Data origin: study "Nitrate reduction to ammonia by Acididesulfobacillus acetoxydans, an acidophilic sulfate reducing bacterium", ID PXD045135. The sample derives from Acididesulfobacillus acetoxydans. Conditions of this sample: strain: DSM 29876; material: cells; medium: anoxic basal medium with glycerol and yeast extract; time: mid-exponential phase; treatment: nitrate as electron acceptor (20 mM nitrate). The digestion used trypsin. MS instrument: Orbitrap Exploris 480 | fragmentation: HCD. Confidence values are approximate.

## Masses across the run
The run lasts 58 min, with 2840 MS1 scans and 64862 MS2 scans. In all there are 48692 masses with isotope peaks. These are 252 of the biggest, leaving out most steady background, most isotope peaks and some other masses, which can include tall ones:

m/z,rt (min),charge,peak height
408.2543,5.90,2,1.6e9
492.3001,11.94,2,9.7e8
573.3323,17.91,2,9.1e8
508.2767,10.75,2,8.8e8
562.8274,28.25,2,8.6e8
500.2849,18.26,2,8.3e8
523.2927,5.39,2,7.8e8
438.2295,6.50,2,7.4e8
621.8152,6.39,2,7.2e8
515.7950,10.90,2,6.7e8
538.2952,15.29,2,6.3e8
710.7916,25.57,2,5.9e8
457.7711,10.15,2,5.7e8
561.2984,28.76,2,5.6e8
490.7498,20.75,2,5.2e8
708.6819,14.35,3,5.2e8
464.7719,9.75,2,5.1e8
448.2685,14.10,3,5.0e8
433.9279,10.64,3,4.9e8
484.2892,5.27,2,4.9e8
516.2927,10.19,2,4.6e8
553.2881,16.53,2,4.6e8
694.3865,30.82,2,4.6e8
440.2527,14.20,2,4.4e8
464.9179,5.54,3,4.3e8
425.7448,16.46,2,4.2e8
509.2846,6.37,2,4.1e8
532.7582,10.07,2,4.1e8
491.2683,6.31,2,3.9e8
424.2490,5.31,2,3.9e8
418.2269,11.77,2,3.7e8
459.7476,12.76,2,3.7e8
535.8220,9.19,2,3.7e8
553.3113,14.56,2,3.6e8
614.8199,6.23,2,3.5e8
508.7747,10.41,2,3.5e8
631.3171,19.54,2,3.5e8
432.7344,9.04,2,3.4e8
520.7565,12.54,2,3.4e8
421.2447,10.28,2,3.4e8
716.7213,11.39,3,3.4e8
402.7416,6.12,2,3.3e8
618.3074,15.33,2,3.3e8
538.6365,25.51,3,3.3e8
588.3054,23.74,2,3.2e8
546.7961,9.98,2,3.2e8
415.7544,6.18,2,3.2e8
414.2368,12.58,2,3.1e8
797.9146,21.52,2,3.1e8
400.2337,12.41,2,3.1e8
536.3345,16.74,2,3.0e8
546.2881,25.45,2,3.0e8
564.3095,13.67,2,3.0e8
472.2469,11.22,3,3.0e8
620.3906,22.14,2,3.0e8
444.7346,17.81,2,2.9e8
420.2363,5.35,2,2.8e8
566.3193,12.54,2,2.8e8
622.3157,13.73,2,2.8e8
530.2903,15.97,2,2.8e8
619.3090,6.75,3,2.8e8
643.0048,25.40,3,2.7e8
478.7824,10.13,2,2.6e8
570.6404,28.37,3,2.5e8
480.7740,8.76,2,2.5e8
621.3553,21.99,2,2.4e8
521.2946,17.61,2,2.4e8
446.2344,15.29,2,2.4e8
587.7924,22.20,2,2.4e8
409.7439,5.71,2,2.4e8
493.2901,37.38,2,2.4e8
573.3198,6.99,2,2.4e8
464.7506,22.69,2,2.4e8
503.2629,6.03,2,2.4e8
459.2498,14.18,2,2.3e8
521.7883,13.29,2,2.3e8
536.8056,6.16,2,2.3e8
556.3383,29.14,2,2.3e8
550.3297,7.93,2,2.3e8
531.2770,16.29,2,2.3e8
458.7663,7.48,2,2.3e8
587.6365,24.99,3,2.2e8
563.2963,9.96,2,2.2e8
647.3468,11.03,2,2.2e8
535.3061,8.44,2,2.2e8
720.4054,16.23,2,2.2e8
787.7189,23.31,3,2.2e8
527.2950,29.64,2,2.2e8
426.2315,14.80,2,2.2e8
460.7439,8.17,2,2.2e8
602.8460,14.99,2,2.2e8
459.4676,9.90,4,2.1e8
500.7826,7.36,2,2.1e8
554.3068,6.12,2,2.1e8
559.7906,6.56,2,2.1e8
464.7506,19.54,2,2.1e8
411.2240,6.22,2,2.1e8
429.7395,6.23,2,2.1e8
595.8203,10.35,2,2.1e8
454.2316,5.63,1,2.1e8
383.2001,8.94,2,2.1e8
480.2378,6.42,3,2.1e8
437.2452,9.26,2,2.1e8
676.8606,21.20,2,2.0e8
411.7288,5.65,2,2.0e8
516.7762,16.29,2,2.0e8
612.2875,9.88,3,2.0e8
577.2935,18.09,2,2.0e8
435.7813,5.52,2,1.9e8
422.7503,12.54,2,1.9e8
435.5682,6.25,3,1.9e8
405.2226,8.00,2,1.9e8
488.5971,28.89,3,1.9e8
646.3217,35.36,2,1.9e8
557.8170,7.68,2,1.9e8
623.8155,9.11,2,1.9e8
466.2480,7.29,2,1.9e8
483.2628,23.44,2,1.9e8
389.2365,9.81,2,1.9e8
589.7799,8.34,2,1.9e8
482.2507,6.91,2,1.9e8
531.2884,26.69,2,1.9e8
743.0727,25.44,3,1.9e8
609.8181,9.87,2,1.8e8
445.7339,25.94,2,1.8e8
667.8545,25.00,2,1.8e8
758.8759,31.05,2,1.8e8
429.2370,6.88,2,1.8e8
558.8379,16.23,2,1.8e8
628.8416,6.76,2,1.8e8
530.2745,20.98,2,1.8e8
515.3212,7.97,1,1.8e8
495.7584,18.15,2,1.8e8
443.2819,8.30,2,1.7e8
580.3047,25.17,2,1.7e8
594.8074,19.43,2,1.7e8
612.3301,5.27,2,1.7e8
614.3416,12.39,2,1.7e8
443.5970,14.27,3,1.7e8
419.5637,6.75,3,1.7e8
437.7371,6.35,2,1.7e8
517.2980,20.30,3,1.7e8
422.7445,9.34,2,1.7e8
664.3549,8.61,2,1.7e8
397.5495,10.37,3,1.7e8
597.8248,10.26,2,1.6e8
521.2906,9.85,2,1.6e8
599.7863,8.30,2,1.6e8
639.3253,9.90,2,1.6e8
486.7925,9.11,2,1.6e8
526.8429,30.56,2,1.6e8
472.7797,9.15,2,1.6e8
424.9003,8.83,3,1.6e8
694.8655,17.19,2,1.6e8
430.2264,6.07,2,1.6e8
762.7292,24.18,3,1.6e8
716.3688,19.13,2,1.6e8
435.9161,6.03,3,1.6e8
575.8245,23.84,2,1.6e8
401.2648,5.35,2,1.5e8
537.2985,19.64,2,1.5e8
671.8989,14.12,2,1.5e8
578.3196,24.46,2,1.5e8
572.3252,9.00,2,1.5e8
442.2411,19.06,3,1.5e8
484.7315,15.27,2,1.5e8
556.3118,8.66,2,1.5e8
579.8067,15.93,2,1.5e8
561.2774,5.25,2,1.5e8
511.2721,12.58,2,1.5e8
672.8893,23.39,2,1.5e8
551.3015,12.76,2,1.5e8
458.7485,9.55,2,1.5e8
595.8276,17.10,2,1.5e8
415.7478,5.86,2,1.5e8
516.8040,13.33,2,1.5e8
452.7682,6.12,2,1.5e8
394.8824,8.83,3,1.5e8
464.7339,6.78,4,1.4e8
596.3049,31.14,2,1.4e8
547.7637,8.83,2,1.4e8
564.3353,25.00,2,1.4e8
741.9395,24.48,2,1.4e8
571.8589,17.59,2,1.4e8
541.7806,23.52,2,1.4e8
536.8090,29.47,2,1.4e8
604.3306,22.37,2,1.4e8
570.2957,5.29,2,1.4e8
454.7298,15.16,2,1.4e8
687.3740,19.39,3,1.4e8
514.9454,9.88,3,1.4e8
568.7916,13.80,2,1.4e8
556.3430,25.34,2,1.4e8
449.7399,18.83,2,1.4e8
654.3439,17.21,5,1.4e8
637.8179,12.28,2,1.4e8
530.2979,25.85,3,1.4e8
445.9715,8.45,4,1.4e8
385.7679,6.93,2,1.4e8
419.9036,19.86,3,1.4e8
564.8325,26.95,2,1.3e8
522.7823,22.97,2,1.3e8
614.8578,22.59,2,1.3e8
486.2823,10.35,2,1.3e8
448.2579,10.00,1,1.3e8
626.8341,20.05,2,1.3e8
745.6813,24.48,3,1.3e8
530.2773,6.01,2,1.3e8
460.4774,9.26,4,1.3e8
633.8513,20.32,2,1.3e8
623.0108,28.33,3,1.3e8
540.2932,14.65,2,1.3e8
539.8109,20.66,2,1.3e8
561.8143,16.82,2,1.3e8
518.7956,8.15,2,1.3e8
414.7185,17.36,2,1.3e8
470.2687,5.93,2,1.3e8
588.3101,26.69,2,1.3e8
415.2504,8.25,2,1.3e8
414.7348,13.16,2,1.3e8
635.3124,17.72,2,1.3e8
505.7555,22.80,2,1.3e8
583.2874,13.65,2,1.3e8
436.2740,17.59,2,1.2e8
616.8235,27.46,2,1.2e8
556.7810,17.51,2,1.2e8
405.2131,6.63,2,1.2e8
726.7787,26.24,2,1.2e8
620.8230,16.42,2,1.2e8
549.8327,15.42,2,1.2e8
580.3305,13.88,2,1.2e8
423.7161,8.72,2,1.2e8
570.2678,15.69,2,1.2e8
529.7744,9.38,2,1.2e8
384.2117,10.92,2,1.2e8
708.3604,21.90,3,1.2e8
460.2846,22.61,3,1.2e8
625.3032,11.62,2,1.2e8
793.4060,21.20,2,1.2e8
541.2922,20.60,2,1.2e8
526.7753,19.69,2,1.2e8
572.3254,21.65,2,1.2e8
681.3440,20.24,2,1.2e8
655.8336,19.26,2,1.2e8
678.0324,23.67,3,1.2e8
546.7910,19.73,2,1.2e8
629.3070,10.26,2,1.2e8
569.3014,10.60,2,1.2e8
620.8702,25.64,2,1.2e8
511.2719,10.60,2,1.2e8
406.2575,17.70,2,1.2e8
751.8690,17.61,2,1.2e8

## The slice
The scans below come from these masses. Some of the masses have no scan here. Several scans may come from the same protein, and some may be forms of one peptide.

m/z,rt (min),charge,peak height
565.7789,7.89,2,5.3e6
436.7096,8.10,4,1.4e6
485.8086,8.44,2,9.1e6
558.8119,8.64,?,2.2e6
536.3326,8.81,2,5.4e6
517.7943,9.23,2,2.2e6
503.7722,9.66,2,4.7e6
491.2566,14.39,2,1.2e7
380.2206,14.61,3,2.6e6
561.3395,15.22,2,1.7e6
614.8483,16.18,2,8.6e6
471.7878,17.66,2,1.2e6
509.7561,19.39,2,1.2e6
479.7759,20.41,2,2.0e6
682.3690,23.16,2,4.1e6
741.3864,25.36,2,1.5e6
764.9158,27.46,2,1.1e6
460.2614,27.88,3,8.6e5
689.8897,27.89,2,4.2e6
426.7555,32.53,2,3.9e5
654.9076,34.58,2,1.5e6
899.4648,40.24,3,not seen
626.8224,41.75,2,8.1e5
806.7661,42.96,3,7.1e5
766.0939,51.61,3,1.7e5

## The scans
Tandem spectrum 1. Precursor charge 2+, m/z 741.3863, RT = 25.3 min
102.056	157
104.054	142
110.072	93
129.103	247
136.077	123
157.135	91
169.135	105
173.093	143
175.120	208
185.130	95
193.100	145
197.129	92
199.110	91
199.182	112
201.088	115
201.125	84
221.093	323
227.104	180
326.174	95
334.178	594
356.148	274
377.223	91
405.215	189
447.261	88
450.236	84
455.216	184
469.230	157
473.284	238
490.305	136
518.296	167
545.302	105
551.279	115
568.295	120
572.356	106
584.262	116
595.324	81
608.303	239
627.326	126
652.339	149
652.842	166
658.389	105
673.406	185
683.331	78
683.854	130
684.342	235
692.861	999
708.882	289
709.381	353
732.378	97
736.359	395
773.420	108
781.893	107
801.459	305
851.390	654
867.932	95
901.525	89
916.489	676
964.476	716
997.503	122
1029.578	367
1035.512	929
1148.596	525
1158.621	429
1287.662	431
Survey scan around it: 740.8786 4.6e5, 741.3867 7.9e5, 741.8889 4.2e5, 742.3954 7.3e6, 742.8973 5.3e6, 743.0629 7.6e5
Fragment matches:
ion	m/z
y1 +R	175.120
y4 +TSS	450.236
y5 +T	551.279
y6 +G	608.303
y7 +Q	736.359
y8 +D	851.390
y9 +L	964.476
y10 +A	1035.512
y11 +L	1148.596
b2 +GY	221.093
b3 +I	334.178
b4 +L	447.261
b5 +A	518.296
a2	193.100
a5	490.305
p-18(2+)	732.378
imm. Y	136.077
Potential peptides:
  GYILALDQGTTSSR	99%
Source protein: Glycerol kinase (glpK, A0A8S0WKX7)

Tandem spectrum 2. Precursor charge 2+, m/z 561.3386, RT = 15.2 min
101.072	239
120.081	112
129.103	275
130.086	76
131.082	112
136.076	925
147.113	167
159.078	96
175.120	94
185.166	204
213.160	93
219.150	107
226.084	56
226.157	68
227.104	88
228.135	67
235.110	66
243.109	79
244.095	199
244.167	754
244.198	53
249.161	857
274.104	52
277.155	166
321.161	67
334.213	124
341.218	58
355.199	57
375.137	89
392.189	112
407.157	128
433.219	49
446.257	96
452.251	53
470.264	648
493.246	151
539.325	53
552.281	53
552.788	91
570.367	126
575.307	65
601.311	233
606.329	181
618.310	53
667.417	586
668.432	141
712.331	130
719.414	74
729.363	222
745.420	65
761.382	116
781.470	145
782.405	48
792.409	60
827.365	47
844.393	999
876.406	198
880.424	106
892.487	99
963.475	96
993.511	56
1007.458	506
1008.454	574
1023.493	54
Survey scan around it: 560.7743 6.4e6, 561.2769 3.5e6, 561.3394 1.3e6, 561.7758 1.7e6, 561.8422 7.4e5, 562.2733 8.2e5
Fragment matches:
ion	m/z
y1 +K	147.113
y5	570.367
y6 +P	667.417
y6(2+)	334.213
y7 +N	781.470
b2 +LV	213.160
b3 +Q	341.218
y1-18	129.103
y1-17	130.086
y8-17	892.487
a2	185.166
imm. Q	101.072
Potential peptides:
  LVQNPPVNLK	90%
Source protein: Arginine utilization regulatory protein RocR (DEACI_2444, A0A8S0Y381)
Another precursor seems to contribute: IYDQMPEPK/2 at m/z 560.77, with y2 244.167, b2 277.155, y4 470.264, y6 729.363, y7 844.393, y8 1007.458

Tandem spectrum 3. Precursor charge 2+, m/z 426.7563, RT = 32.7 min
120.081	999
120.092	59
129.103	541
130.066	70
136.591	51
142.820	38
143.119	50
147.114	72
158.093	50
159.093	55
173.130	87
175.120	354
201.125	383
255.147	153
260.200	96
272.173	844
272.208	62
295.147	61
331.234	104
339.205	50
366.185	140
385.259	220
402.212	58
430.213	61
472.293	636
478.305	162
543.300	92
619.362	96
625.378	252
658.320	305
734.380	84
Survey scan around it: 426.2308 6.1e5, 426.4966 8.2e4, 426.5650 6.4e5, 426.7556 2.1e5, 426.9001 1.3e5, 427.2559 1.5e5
Fragment matches:
ion	m/z
y1 +K	147.114
y2 +L	260.200
y3 +A	331.234
y4 +F	478.305
y5 +F	625.378
y1-18	129.103
internal FFA	366.185
imm. F	120.081
Potential peptides:
  GGLFFALK	99%
Source protein: Ribosomal RNA small subunit methyltransferase G (rsmG, A0A8S0Y1Q6)
Another precursor seems to contribute: DLKWDFSIPR/3 at m/z 426.23, with y1 175.120, y2 272.173, y3 385.259, y4 472.293, b4 543.300, y5 619.362

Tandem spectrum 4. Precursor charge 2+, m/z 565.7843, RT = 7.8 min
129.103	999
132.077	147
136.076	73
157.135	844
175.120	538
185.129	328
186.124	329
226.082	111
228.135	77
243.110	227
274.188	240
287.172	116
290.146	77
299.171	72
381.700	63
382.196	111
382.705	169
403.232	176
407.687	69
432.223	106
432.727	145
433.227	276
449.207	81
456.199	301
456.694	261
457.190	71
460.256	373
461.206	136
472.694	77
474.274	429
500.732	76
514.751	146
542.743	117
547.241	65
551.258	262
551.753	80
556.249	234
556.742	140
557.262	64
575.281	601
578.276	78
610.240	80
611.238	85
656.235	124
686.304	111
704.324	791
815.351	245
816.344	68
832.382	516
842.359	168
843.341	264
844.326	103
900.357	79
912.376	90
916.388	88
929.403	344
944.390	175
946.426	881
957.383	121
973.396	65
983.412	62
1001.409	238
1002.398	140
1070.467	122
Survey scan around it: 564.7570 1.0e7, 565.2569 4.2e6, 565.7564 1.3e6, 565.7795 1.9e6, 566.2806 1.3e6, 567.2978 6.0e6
Fragment matches:
ion	m/z
y1 +R	175.120
y2 +V	274.188
y3 +E	403.232
y4 +G	460.256
y5 +D	575.281
y6 +E	704.324
y7 +Q	832.382
y8 +N	946.426
b2 +AL	185.129
b3 +N	299.171
y7-17	815.351
y7-18(2+)	407.687
y8-17	929.403
a2	157.135
p-17(2+)	557.262
internal LN	228.135
internal NQ	243.110
Potential peptides:
  ALNQEDGEVR	90%
Source protein: DNA-directed RNA polymerase (DEACI_0314, A0A8S0XUS4)

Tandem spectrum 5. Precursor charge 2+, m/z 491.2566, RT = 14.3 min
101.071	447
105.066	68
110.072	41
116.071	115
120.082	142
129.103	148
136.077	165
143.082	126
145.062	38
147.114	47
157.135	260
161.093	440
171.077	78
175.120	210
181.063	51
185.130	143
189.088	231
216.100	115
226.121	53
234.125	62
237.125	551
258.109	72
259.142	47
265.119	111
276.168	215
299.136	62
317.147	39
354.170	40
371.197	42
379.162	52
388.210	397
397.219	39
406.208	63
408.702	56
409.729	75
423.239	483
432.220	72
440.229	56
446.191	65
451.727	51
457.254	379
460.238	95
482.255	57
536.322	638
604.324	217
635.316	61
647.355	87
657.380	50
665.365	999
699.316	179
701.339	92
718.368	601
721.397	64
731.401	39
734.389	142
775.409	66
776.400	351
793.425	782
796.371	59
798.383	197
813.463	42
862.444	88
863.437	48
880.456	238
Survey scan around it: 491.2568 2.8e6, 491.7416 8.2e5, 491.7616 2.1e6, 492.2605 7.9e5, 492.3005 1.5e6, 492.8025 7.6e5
Fragment matches:
ion	m/z
y1 +R	175.120
y2 +T	276.168
y3 +F	423.239
y4 +L	536.322
y5 +E	665.365
y6 +Q	793.425
y6(2+)	397.219
y7 +S	880.456
b2 +TS	189.088
b3 +Q	317.147
b4 +E	446.191
y2-17	259.142
y3-17	406.208
y5-18	647.355
y6-18	775.409
y6-17	776.400
y6-18(2+)	388.210
y7-18	862.444
y7-17	863.437
y7-17(2+)	432.220
b2-18	171.077
b3-18	299.136
a2	161.093
p-18(2+)	482.255
internal SQ	216.100
internal QE	258.109
internal QEL	371.197
imm. Q	101.071
imm. F	120.082
Potential peptides:
  TSQELFTR	99%
Source protein: Branched-chain-amino-acid aminotransferase (ilvE, A0A8S0WG78)
Another precursor seems to contribute: TYNFPQGR/2 at m/z 491.74, with b2 265.119, b3 379.162, y4 457.254, y5 604.324, y6 718.368

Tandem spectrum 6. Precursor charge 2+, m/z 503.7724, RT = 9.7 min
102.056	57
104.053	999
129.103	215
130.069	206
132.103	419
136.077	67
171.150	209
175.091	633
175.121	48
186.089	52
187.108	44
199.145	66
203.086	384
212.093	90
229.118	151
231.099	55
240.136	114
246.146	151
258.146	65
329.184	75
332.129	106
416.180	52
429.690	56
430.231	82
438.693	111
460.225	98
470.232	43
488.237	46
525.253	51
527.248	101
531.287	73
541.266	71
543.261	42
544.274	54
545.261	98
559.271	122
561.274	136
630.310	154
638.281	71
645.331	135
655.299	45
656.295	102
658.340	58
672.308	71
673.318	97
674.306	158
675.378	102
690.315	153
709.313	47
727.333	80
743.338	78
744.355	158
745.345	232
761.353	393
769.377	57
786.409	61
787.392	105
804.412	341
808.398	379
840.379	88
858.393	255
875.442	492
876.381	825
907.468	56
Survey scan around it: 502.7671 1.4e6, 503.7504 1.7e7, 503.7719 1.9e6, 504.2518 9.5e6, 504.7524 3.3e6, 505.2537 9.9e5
Fragment matches:
ion	m/z
y1 +R	175.121
y4 +EVQ	531.287
y5 +N	645.331
y6 +Y	808.398
y7 +V	907.468
b2 +VV	199.145
a2	171.150
imm. E	102.056
imm. Y	136.077
Potential peptides:
  VVYNEVQR	90%
Source protein: 2-hydroxyglutaryl-CoA dehydratase, D-component protein (DEACI_0127, A0A8S0WVD0)
Another precursor seems to contribute: MAEKTEANL/2 at m/z 503.75, with y1 132.103, b2 203.086, y2 246.146, b3 332.129, b4 460.225, b5 561.274, b6 690.315, b7 761.353, y7 804.412

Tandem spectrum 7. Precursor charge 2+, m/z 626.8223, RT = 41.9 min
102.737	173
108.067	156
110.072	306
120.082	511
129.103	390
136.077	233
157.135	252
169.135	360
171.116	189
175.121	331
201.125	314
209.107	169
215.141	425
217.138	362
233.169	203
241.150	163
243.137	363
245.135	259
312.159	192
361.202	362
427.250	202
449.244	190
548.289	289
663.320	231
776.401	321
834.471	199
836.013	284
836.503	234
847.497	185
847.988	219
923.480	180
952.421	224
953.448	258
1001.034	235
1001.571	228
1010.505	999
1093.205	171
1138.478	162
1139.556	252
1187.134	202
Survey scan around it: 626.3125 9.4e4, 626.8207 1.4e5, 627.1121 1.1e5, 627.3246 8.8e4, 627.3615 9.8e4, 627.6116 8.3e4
Fragment matches:
ion	m/z
y4	548.289
y5 +D	663.320
y6 +L	776.401
y7 +F	923.480
y8 +S	1010.505
y9 +E	1139.556
b2 +LE	243.137
b3-18	312.159
a2	215.141
imm. F	120.082
Potential peptides:
  LESFLDMLRE	99%
Source protein: 2-hydroxyglutaryl-CoA dehydratase, D-component protein (DEACI_0127, A0A8S0WVD0)

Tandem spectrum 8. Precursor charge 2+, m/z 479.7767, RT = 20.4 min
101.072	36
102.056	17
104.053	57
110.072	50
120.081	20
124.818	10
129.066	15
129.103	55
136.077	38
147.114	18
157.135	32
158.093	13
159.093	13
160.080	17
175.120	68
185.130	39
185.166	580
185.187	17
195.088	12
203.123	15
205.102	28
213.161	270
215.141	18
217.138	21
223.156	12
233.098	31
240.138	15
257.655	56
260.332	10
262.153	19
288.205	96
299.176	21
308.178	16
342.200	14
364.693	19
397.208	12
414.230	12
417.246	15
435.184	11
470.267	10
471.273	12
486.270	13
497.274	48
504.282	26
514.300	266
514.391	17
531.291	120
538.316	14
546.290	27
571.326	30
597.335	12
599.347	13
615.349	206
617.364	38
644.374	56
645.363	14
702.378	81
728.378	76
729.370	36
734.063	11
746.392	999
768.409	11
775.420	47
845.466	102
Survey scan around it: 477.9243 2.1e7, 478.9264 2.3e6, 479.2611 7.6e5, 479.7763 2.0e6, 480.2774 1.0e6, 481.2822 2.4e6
Fragment matches:
ion	m/z
y1 +R	175.120
y2 +L	288.205
y3 +E	417.246
y4 +P	514.300
y4(2+)	257.655
y5 +T	615.349
y5(2+)	308.178
y6 +M	746.392
y7 +V	845.466
b2 +LV	213.161
y1-17	158.093
y4-17	497.274
y5-18	597.335
y5-18(2+)	299.176
y6-18	728.378
y6-17	729.370
y6-18(2+)	364.693
y7-18(2+)	414.230
a2	185.166
internal MT-28	205.102
internal MT	233.098
imm. E	102.056
imm. M	104.053
Potential peptides:
  LVMTPELR	99%
Source protein: DNA-directed RNA polymerase (DEACI_0314, A0A8S0XUS4)

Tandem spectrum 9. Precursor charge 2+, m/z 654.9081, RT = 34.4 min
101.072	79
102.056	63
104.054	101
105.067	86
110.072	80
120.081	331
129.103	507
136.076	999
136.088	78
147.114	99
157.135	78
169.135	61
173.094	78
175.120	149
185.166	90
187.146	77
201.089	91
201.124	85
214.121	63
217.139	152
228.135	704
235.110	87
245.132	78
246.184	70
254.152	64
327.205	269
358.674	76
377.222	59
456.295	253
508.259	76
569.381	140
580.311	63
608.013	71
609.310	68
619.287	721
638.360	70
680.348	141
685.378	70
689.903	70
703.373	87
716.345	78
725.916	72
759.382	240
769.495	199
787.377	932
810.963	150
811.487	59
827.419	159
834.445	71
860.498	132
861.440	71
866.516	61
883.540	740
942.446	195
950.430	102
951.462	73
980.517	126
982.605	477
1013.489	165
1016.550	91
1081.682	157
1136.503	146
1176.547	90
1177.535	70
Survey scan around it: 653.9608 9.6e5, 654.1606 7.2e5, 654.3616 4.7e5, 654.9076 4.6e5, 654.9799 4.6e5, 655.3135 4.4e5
Fragment matches:
ion	m/z
y1 +R	175.120
y4 +PAL	456.295
y5 +L	569.381
y7 +LS	769.495
y8 +N	883.540
y9 +V	982.605
y10 +V	1081.682
b2 +LN	228.135
b3 +V	327.205
y8-17	866.516
Potential peptides:
  LNVVNLSLPALR	99%
Source protein: Arginine utilization regulatory protein RocR (DEACI_2444, A0A8S0Y381)
Another precursor seems to contribute: RFEADPAYADFATMMVK/3 at m/z 654.97, with y1 147.114, y2 246.184, y3 377.222, y5 609.310, b5 619.287, y6 680.348, b6 716.345, b7 787.377, y7 827.419, y8 942.446, y9 1013.489, b10 1136.503, y10 1176.547

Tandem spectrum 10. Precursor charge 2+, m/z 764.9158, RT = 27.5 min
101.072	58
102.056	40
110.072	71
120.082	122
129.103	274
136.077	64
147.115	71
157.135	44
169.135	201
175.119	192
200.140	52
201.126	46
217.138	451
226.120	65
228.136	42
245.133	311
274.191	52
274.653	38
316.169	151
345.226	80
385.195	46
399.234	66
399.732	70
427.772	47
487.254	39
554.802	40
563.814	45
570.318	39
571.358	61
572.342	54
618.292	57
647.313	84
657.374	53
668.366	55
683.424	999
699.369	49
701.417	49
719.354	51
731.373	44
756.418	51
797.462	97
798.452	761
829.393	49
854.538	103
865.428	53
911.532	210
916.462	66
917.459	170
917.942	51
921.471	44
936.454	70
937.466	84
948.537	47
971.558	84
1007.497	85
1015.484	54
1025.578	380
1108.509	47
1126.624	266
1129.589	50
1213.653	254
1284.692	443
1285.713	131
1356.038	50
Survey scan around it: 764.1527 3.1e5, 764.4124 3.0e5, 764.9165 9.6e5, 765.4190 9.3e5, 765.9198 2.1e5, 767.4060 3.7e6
Fragment matches:
ion	m/z
y1 +R	175.119
y2 +V	274.191
y3 +A	345.226
y6 +PLQ	683.424
y7 +D	798.452
y7(2+)	399.732
y8 +I	911.532
y9 +N	1025.578
y10 +T	1126.624
y10(2+)	563.814
y11 +S	1213.653
y12 +A	1284.692
b2 +IM	245.133
b3 +A	316.169
b6 +STN	618.292
b7 +I	731.373
y10-18(2+)	554.802
y13-18(2+)	699.369
b4-18	385.195
a2	217.138
internal NI-28	200.140
internal NI	228.136
imm. Q	101.072
Potential peptides:
  IMASTNIDPLQAVR	99%
Source protein: Arginine utilization regulatory protein RocR (DEACI_2444, A0A8S0Y381)

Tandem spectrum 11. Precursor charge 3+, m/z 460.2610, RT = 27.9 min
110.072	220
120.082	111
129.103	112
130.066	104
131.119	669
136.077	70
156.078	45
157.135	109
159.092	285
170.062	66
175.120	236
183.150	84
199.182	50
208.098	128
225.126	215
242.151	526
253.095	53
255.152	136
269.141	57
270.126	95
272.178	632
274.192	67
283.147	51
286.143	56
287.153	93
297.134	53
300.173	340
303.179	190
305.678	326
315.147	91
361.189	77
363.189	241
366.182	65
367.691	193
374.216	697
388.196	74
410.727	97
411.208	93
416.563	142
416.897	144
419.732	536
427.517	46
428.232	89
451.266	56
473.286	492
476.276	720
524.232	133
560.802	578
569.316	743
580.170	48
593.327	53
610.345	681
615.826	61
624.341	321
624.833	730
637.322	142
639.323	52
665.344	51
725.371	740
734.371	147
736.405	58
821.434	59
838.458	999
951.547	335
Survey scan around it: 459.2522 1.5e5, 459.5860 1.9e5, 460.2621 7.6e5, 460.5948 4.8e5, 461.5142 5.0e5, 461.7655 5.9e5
Fragment matches:
ion	m/z
y1 +R	175.120
y3 +GA	303.179
y4 +A	374.216
y5 +V	473.286
y6 +H	610.345
y6(2+)	305.678
y7 +D	725.371
y7(2+)	363.189
y8 +L	838.458
y8(2+)	419.732
y9 +L	951.547
y9(2+)	476.276
y10(2+) +W	569.316
b2 +IQ	242.151
b3 +W	428.232
y8-17	821.434
y8-18(2+)	410.727
y10-17(2+)	560.802
y11-18(2+)	624.341
y11-17(2+)	624.833
b2-17	225.126
b3-17	411.208
internal DH	253.095
internal WL-28	272.178
internal QW-28	287.153
internal WL	300.173
internal QW	315.147
internal LDH	366.182
imm. H	110.072
imm. W	159.092
Potential peptides:
  IQWLLDHVAGAR	99%
Source protein: Glycerol kinase (glpK, A0A8S0WKX7)

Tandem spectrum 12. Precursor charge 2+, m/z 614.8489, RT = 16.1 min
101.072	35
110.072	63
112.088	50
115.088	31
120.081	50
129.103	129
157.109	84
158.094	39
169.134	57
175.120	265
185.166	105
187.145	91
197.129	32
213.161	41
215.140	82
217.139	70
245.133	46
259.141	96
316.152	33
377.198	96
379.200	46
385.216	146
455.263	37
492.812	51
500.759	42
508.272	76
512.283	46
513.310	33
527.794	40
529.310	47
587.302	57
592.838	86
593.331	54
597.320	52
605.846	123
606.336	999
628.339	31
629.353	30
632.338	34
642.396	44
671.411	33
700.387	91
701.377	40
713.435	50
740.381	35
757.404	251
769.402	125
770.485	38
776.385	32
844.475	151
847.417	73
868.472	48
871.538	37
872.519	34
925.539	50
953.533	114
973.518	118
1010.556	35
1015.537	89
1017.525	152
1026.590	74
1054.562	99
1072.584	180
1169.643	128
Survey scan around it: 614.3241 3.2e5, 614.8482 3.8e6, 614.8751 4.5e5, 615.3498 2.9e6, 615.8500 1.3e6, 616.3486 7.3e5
Fragment matches:
ion	m/z
y1 +R	175.120
y5	529.310
y6 +L	642.396
y7 +A	713.435
y8 +M	844.475
y9 +E	973.518
y10 +V	1072.584
b3 +RVE	385.216
b5 +MA	587.302
b6 +L	700.387
b7 +G	757.404
b7(2+)	379.200
b9 +PV	953.533
b10 +T	1054.562
b10(2+)	527.794
y1-18	157.109
y1-17	158.094
y2-17	259.141
y4-17	455.263
y5-17	512.283
b7-17	740.381
a9	925.539
p-18(2+)	605.846
p-17(2+)	606.336
internal PV-28	169.134
internal PV	197.129
imm. R-17	112.088
Potential peptides:
  RVEMALGPVTR	99%
Source protein: ATP phosphoribosyltransferase regulatory subunit (hisZ, A0A8S0VXX7)

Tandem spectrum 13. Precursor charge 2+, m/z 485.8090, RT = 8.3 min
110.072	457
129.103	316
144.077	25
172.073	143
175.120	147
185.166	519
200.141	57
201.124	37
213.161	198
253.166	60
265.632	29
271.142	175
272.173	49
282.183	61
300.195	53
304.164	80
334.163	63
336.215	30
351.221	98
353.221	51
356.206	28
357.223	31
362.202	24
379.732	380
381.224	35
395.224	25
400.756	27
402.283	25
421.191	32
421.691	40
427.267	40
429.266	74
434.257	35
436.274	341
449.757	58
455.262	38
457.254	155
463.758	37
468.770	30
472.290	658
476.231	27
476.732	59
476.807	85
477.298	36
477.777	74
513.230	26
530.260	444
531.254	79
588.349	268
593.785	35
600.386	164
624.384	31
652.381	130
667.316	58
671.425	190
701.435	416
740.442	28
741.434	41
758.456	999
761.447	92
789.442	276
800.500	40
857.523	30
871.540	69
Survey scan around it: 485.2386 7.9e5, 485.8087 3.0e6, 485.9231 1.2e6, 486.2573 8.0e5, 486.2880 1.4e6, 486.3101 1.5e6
Fragment matches:
ion	m/z
y1 +R	175.120
y4 +PLS	472.290
y5 +K	600.386
y6 +A	671.425
y6(2+)	336.215
y7 +S	758.456
y7(2+)	379.732
y8 +L	871.540
y8(2+)	436.274
b2 +VL	213.161
b3 +S	300.195
y3-18	357.223
y4-17	455.262
y7-18	740.442
y7-17	741.434
y8-18(2+)	427.267
b3-18	282.183
b4-18	353.221
a2	185.166
p-18(2+)	476.807
p-17(2+)	477.298
internal AK	200.141
internal LS	201.124
Potential peptides:
  VLSAKPLSR	99%
Source protein: Glycerol kinase (glpK, A0A8S0WKX7)

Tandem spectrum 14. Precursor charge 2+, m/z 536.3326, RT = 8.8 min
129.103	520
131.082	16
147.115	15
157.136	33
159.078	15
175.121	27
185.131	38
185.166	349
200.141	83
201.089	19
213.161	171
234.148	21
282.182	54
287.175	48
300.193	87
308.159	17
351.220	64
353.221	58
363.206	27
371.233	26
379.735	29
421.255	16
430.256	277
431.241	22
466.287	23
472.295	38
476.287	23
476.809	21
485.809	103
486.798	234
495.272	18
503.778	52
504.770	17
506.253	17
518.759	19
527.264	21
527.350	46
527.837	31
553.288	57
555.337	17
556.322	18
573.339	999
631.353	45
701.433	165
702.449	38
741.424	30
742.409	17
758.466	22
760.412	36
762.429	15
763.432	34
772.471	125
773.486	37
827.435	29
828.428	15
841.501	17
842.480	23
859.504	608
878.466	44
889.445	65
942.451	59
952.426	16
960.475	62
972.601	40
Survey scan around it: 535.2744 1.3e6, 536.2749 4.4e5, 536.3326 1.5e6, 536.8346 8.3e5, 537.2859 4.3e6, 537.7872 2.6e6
Relative to scan 13, this peptide measures about 101.05 Da heavier. Recurring here: scan 13's b2 and b3. Moved by the same mass, divided by the ion's charge: scan 13's y4 to 573.339 (y5 here), y5 to 701.433 (y6 here), y6 to 772.471 (y7 here), y7 to 859.504 (y8 here), y7(2+) to 430.256 (y8(2+) here).
Fragment matches:
ion	m/z
y3 +SRT	363.206
y4 +L	476.287
y5 +P	573.339
y5(2+)	287.175
y6 +K	701.433
y6(2+)	351.220
y7 +A	772.471
y8 +S	859.504
y8(2+)	430.256
y9 +L	972.601
y9(2+)	486.798
b2 +VL	213.161
b3 +S	300.193
b4 +A	371.233
b9(2+)	476.809
y5-18	555.337
y5-17	556.322
y8-18	841.501
y8-17	842.480
y8-18(2+)	421.255
b3-18	282.182
b4-18	353.221
a2	185.166
internal SA-28	131.082
internal SA	159.078
internal AK	200.141
Potential peptides:
  VLSAKPLSRT	99%
Source protein: Glycerol kinase (glpK, A0A8S0WKX7)
Another precursor seems to contribute: IAEESIQQR/2 at m/z 537.29, with y1 175.121, b2 185.131, y3 431.241, y5 631.353, y7 889.445, y8 960.475

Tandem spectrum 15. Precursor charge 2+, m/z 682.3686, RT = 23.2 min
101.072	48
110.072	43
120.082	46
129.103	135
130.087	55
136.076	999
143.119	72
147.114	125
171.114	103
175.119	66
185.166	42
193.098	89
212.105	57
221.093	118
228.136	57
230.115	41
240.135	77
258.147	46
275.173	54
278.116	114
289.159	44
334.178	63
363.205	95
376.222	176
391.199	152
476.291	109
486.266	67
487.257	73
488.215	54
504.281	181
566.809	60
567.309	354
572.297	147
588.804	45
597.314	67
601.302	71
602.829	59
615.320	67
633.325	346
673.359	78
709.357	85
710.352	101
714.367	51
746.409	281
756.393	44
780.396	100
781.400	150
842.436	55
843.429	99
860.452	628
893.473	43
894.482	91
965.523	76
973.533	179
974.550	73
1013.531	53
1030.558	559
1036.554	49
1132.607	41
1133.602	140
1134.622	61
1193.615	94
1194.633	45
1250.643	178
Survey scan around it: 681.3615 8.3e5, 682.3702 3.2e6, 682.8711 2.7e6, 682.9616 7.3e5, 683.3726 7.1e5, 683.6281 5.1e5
Fragment matches:
ion	m/z
y1 +K	147.114
y2 +Q	275.173
y3 +T	376.222
y5 +EQ	633.325
y6 +L	746.409
y8 +LN	973.533
y9 +G	1030.558
y10 +Y	1193.615
y10(2+)	597.314
y11 +G	1250.643
b2 +LG	171.114
b3 +Y	334.178
b4 +G	391.199
b5 +L	504.281
b8 +NLE	860.452
y1-18	129.103
y1-17	130.087
y2-17	258.147
y4-18	486.266
y4-17	487.257
y9-17	1013.531
y10-17(2+)	588.804
b6-17	601.302
b8-18	842.436
b8-17	843.429
a2	143.119
a4	363.205
a5	476.291
p-18(2+)	673.359
internal GY-28	193.098
internal QT-18	212.105
internal GY	221.093
internal LN	228.136
internal QT	230.115
internal GYG	278.116
imm. Q	101.072
imm. Y	136.076
Potential peptides:
  LGYGLNLEQTQK	99%
Source protein: DNA-directed RNA polymerase (DEACI_0314, A0A8S0XUS4)

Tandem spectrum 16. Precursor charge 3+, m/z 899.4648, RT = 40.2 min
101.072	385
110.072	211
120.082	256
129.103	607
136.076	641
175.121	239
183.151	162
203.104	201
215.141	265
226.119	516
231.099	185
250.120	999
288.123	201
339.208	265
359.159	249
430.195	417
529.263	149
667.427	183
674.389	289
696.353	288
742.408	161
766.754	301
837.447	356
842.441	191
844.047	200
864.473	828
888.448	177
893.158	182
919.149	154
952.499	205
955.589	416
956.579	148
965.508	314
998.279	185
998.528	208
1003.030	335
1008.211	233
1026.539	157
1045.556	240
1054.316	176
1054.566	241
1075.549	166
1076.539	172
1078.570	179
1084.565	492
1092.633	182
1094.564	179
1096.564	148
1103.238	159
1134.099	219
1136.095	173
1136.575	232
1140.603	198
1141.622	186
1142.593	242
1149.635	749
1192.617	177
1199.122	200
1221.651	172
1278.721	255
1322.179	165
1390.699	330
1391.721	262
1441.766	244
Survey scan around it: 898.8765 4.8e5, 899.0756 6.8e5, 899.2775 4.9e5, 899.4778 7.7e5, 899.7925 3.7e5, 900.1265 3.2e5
Fragment matches:
ion	m/z
y9	955.589
y10 +H	1092.633
y12 +GE	1278.721
y13 +Y	1441.766
y17(2+)	952.499
y18(2+) +T	1003.030
y19(2+) +Y	1084.565
y20(2+) +V	1134.099
b2 +TE	231.099
b3 +Q	359.159
b4 +A	430.195
b5 +V	529.263
y1-18	129.103
y4-17(2+)	215.141
y19-18(2+)	1075.549
a2	203.104
imm. Q	101.072
imm. H	110.072
imm. F	120.082
imm. Y	136.076
Potential peptides:
  TEQAVYTFDSIYGEHPALLDVLSK	90%
Source protein: Arginine utilization regulatory protein RocR (DEACI_2444, A0A8S0Y381)
Another precursor seems to contribute: NYPQIYEKFTALGPLLEKNPLGAHGISFPAQEQYEELKR/5 at m/z 898.68, with y1 175.121, y5 674.389, y6 837.447, y7 965.508, y11 1390.699

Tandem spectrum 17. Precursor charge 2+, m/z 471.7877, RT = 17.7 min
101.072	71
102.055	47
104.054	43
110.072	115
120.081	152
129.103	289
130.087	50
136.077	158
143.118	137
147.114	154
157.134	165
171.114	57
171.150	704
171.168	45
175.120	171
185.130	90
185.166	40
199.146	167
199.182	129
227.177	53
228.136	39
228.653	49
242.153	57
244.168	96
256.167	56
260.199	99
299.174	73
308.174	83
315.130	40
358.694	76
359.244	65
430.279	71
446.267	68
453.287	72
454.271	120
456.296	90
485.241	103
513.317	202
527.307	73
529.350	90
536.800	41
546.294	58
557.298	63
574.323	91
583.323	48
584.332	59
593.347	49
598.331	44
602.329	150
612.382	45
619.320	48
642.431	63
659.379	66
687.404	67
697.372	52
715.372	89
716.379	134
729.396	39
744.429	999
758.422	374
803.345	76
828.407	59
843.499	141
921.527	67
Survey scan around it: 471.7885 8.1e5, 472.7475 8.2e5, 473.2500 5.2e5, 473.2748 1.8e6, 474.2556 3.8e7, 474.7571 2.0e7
Fragment matches:
ion	m/z
y1 +K	147.114
y2 +L	260.199
y4 +AD	446.267
y5 +Q	574.323
y6 +L	687.404
y7 +G	744.429
y8 +V	843.499
b2 +VV	199.146
b3 +G	256.167
y1-18	129.103
y1-17	130.087
y5-17	557.298
a2	171.150
internal GLQ	299.174
internal QAD	315.130
imm. Q	101.072
Potential peptides:
  VVGLQADLK	99%
Source protein: Arginine utilization regulatory protein RocR (DEACI_2444, A0A8S0Y381)

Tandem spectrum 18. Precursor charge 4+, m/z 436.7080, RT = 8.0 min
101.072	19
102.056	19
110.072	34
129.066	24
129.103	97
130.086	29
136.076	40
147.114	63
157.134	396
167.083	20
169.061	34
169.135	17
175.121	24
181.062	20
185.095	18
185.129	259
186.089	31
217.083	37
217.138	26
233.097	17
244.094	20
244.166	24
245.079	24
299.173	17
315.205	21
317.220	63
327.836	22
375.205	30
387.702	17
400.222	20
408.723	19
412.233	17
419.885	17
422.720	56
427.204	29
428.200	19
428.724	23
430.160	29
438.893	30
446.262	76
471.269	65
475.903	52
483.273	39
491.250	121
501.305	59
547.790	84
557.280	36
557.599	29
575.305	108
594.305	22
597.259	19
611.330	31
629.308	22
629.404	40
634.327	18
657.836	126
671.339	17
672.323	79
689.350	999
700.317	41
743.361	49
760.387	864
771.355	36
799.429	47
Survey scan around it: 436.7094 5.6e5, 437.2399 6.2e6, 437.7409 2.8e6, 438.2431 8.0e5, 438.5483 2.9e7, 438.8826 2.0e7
Fragment matches:
ion	m/z
y1 +R	175.121
y3 +AE	375.205
y7(2+)	422.720
y8(2+) +H	491.250
y8(3+)	327.836
y9(2+) +I	547.790
y10(3+) +Y	419.885
y11(2+) +G	657.836
y11(3+)	438.893
b2 +GQ	186.089
b4 +DE	430.160
y5-17	611.330
y13-17(2+)	771.355
b2-17	169.061
imm. Q	101.072
imm. E	102.056
imm. H	110.072
imm. Y	136.076
Potential peptides:
  GQDEGYIHSERPAER	99%
Source protein: DNA-directed RNA polymerase (DEACI_0314, A0A8S0XUS4)

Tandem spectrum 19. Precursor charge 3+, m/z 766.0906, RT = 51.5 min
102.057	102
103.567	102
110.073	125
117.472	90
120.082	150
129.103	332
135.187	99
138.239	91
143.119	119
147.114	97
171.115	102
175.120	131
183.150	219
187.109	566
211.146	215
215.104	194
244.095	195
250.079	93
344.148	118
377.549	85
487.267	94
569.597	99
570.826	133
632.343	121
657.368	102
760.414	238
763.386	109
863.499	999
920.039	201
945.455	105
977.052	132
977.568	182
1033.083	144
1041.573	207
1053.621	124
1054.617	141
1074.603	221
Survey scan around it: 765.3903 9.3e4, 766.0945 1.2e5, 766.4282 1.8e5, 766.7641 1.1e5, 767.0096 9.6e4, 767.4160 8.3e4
Fragment matches:
ion	m/z
y1 +R	175.120
y6	760.414
y9 +SKV	1074.603
y15(2+)	863.499
y16(2+) +L	920.039
y17(2+) +N	977.052
y18(2+) +E	1041.573
b2 +DV	215.104
b3 +E	344.148
y18-17(2+)	1033.083
b7-18	763.386
a2	187.109
internal LP-28	183.150
internal LP	211.146
internal EN	244.095
imm. E	102.057
Potential peptides:
  DVENLPLQEALSKVEETLIR	90%
Source protein: Arginine utilization regulatory protein RocR (DEACI_2444, A0A8S0Y381)

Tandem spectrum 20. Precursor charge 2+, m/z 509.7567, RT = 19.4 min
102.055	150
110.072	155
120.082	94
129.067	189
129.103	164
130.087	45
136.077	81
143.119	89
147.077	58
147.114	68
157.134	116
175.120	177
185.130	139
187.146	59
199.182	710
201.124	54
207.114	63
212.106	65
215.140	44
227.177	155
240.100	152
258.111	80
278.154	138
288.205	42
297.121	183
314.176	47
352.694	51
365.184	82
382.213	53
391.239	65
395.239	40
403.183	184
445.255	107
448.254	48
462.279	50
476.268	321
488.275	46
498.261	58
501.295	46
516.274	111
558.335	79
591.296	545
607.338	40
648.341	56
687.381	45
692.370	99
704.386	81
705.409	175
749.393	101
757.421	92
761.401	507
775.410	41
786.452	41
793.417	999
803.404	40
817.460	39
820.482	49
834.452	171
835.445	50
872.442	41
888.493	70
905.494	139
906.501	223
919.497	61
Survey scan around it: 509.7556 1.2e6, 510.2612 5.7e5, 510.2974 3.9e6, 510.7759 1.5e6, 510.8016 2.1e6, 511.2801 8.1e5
Fragment matches:
ion	m/z
y1 +R	175.120
y2 +I	288.205
y4 +GM	476.268
y5 +D	591.296
y6 +L	704.386
y6(2+)	352.694
y7 +G	761.401
b2 +EQ	258.111
y8-17	872.442
b2-18	240.100
b3-18	297.121
a1	102.055
Potential peptides:
  EQGLDGMIR	99%
Source protein: Glycerol kinase (glpK, A0A8S0WKX7)
Another precursor seems to contribute: IITTEAIMK/2 at m/z 510.30, with y1 147.114, b2 227.177, y2 278.154, y3 391.239, y4 462.279, y6 692.370, y7 793.417, y8 906.501

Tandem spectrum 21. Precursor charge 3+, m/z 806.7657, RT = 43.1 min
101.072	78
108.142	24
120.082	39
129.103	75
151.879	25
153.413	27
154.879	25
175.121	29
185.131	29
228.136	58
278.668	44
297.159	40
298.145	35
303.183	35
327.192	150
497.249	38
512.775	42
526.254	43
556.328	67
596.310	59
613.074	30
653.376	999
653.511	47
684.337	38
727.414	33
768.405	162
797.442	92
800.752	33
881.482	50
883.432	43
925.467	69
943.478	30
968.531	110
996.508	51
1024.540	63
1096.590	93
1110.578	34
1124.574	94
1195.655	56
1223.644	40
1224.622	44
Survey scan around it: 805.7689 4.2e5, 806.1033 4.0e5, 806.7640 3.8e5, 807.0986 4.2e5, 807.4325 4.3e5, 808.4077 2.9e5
Fragment matches:
ion	m/z
y1 +R	175.121
y3 +GA	303.183
y6 +PGV	556.328
y6(2+)	278.668
y7 +P	653.376
y7(2+)	327.192
y8 +D	768.405
y9 +L	881.482
y10 +S	968.531
y11 +Q	1096.590
y12 +V	1195.655
b4	297.159
b6 +AE	497.249
b7 +V	596.310
b10 +ESA	883.432
b11 +L	996.508
b12 +Q	1124.574
b13 +V	1223.644
a2	101.072
p-18(3+)	800.752
internal AL	185.131
internal QV	228.136
internal PAE	298.145
internal PAEVE	526.254
Potential peptides:
  GAAPAEVESALQVVQSLDPPGVGAR	99%
Source protein: DNA-directed RNA polymerase (DEACI_0314, A0A8S0XUS4)

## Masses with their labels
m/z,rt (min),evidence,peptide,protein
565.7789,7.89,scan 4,ALNQEDGEVR,DNA-directed RNA polymerase (A0A8S0XUS4)
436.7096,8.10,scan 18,GQDEGYIHSERPAER,DNA-directed RNA polymerase (A0A8S0XUS4)
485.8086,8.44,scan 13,VLSAKPLSR,glpK
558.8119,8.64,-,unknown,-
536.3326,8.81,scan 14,VLSAKPLSRT,glpK
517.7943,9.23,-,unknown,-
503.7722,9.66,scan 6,VVYNEVQR,"2-hydroxyglutaryl-CoA dehydratase, D-component protein (A0A8S0WVD0)"
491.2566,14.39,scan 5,TSQELFTR,ilvE
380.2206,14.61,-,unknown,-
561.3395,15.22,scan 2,LVQNPPVNLK,Arginine utilization regulatory protein RocR (A0A8S0Y381)
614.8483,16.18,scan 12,RVEMALGPVTR,hisZ
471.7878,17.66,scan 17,VVGLQADLK,Arginine utilization regulatory protein RocR (A0A8S0Y381)
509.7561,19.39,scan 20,EQGLDGMIR,glpK
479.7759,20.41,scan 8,LVMTPELR,DNA-directed RNA polymerase (A0A8S0XUS4)
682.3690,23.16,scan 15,LGYGLNLEQTQK,DNA-directed RNA polymerase (A0A8S0XUS4)
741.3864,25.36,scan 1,GYILALDQGTTSSR,glpK
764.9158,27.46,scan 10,IMASTNIDPLQAVR,Arginine utilization regulatory protein RocR (A0A8S0Y381)
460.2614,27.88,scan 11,IQWLLDHVAGAR,glpK
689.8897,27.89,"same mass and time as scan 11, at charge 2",IQWLLDHVAGAR,glpK
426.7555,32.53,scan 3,GGLFFALK,rsmG
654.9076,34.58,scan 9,LNVVNLSLPALR,Arginine utilization regulatory protein RocR (A0A8S0Y381)
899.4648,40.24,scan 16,TEQAVYTFDSIYGEHPALLDVLSK,Arginine utilization regulatory protein RocR (A0A8S0Y381)
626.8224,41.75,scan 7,LESFLDMLRE,"2-hydroxyglutaryl-CoA dehydratase, D-component protein (A0A8S0WVD0)"
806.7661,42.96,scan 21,GAAPAEVESALQVVQSLDPPGVGAR,DNA-directed RNA polymerase (A0A8S0XUS4)
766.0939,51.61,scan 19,DVENLPLQEALSKVEETLIR,Arginine utilization regulatory protein RocR (A0A8S0Y381)

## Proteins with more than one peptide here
- Scans 1, 11, 13, 14 and 20: 5 peptides of Glycerol kinase (glpK, A0A8S0WKX7). These scans cover residues 4-17, 117-125, 141-152 and 492-501 of its 501 residues.
- Scans 2, 9, 10, 16, 17 and 19: 6 peptides of Arginine utilization regulatory protein RocR (DEACI_2444, A0A8S0Y381). These scans cover residues 128-136, 144-167, 289-302, 314-325 and 402-431 of its 471 residues.
- Scans 4, 8, 15, 18 and 21: 5 peptides of DNA-directed RNA polymerase (DEACI_0314, A0A8S0XUS4). These scans cover residues 3-22, 81-95, 156-180 and 290-299 of its 457 residues.
- Scans 6 and 7: 2 peptides of 2-hydroxyglutaryl-CoA dehydratase, D-component protein (DEACI_0127, A0A8S0WVD0). These scans cover residues 232-239 and 326-335 of its 335 residues.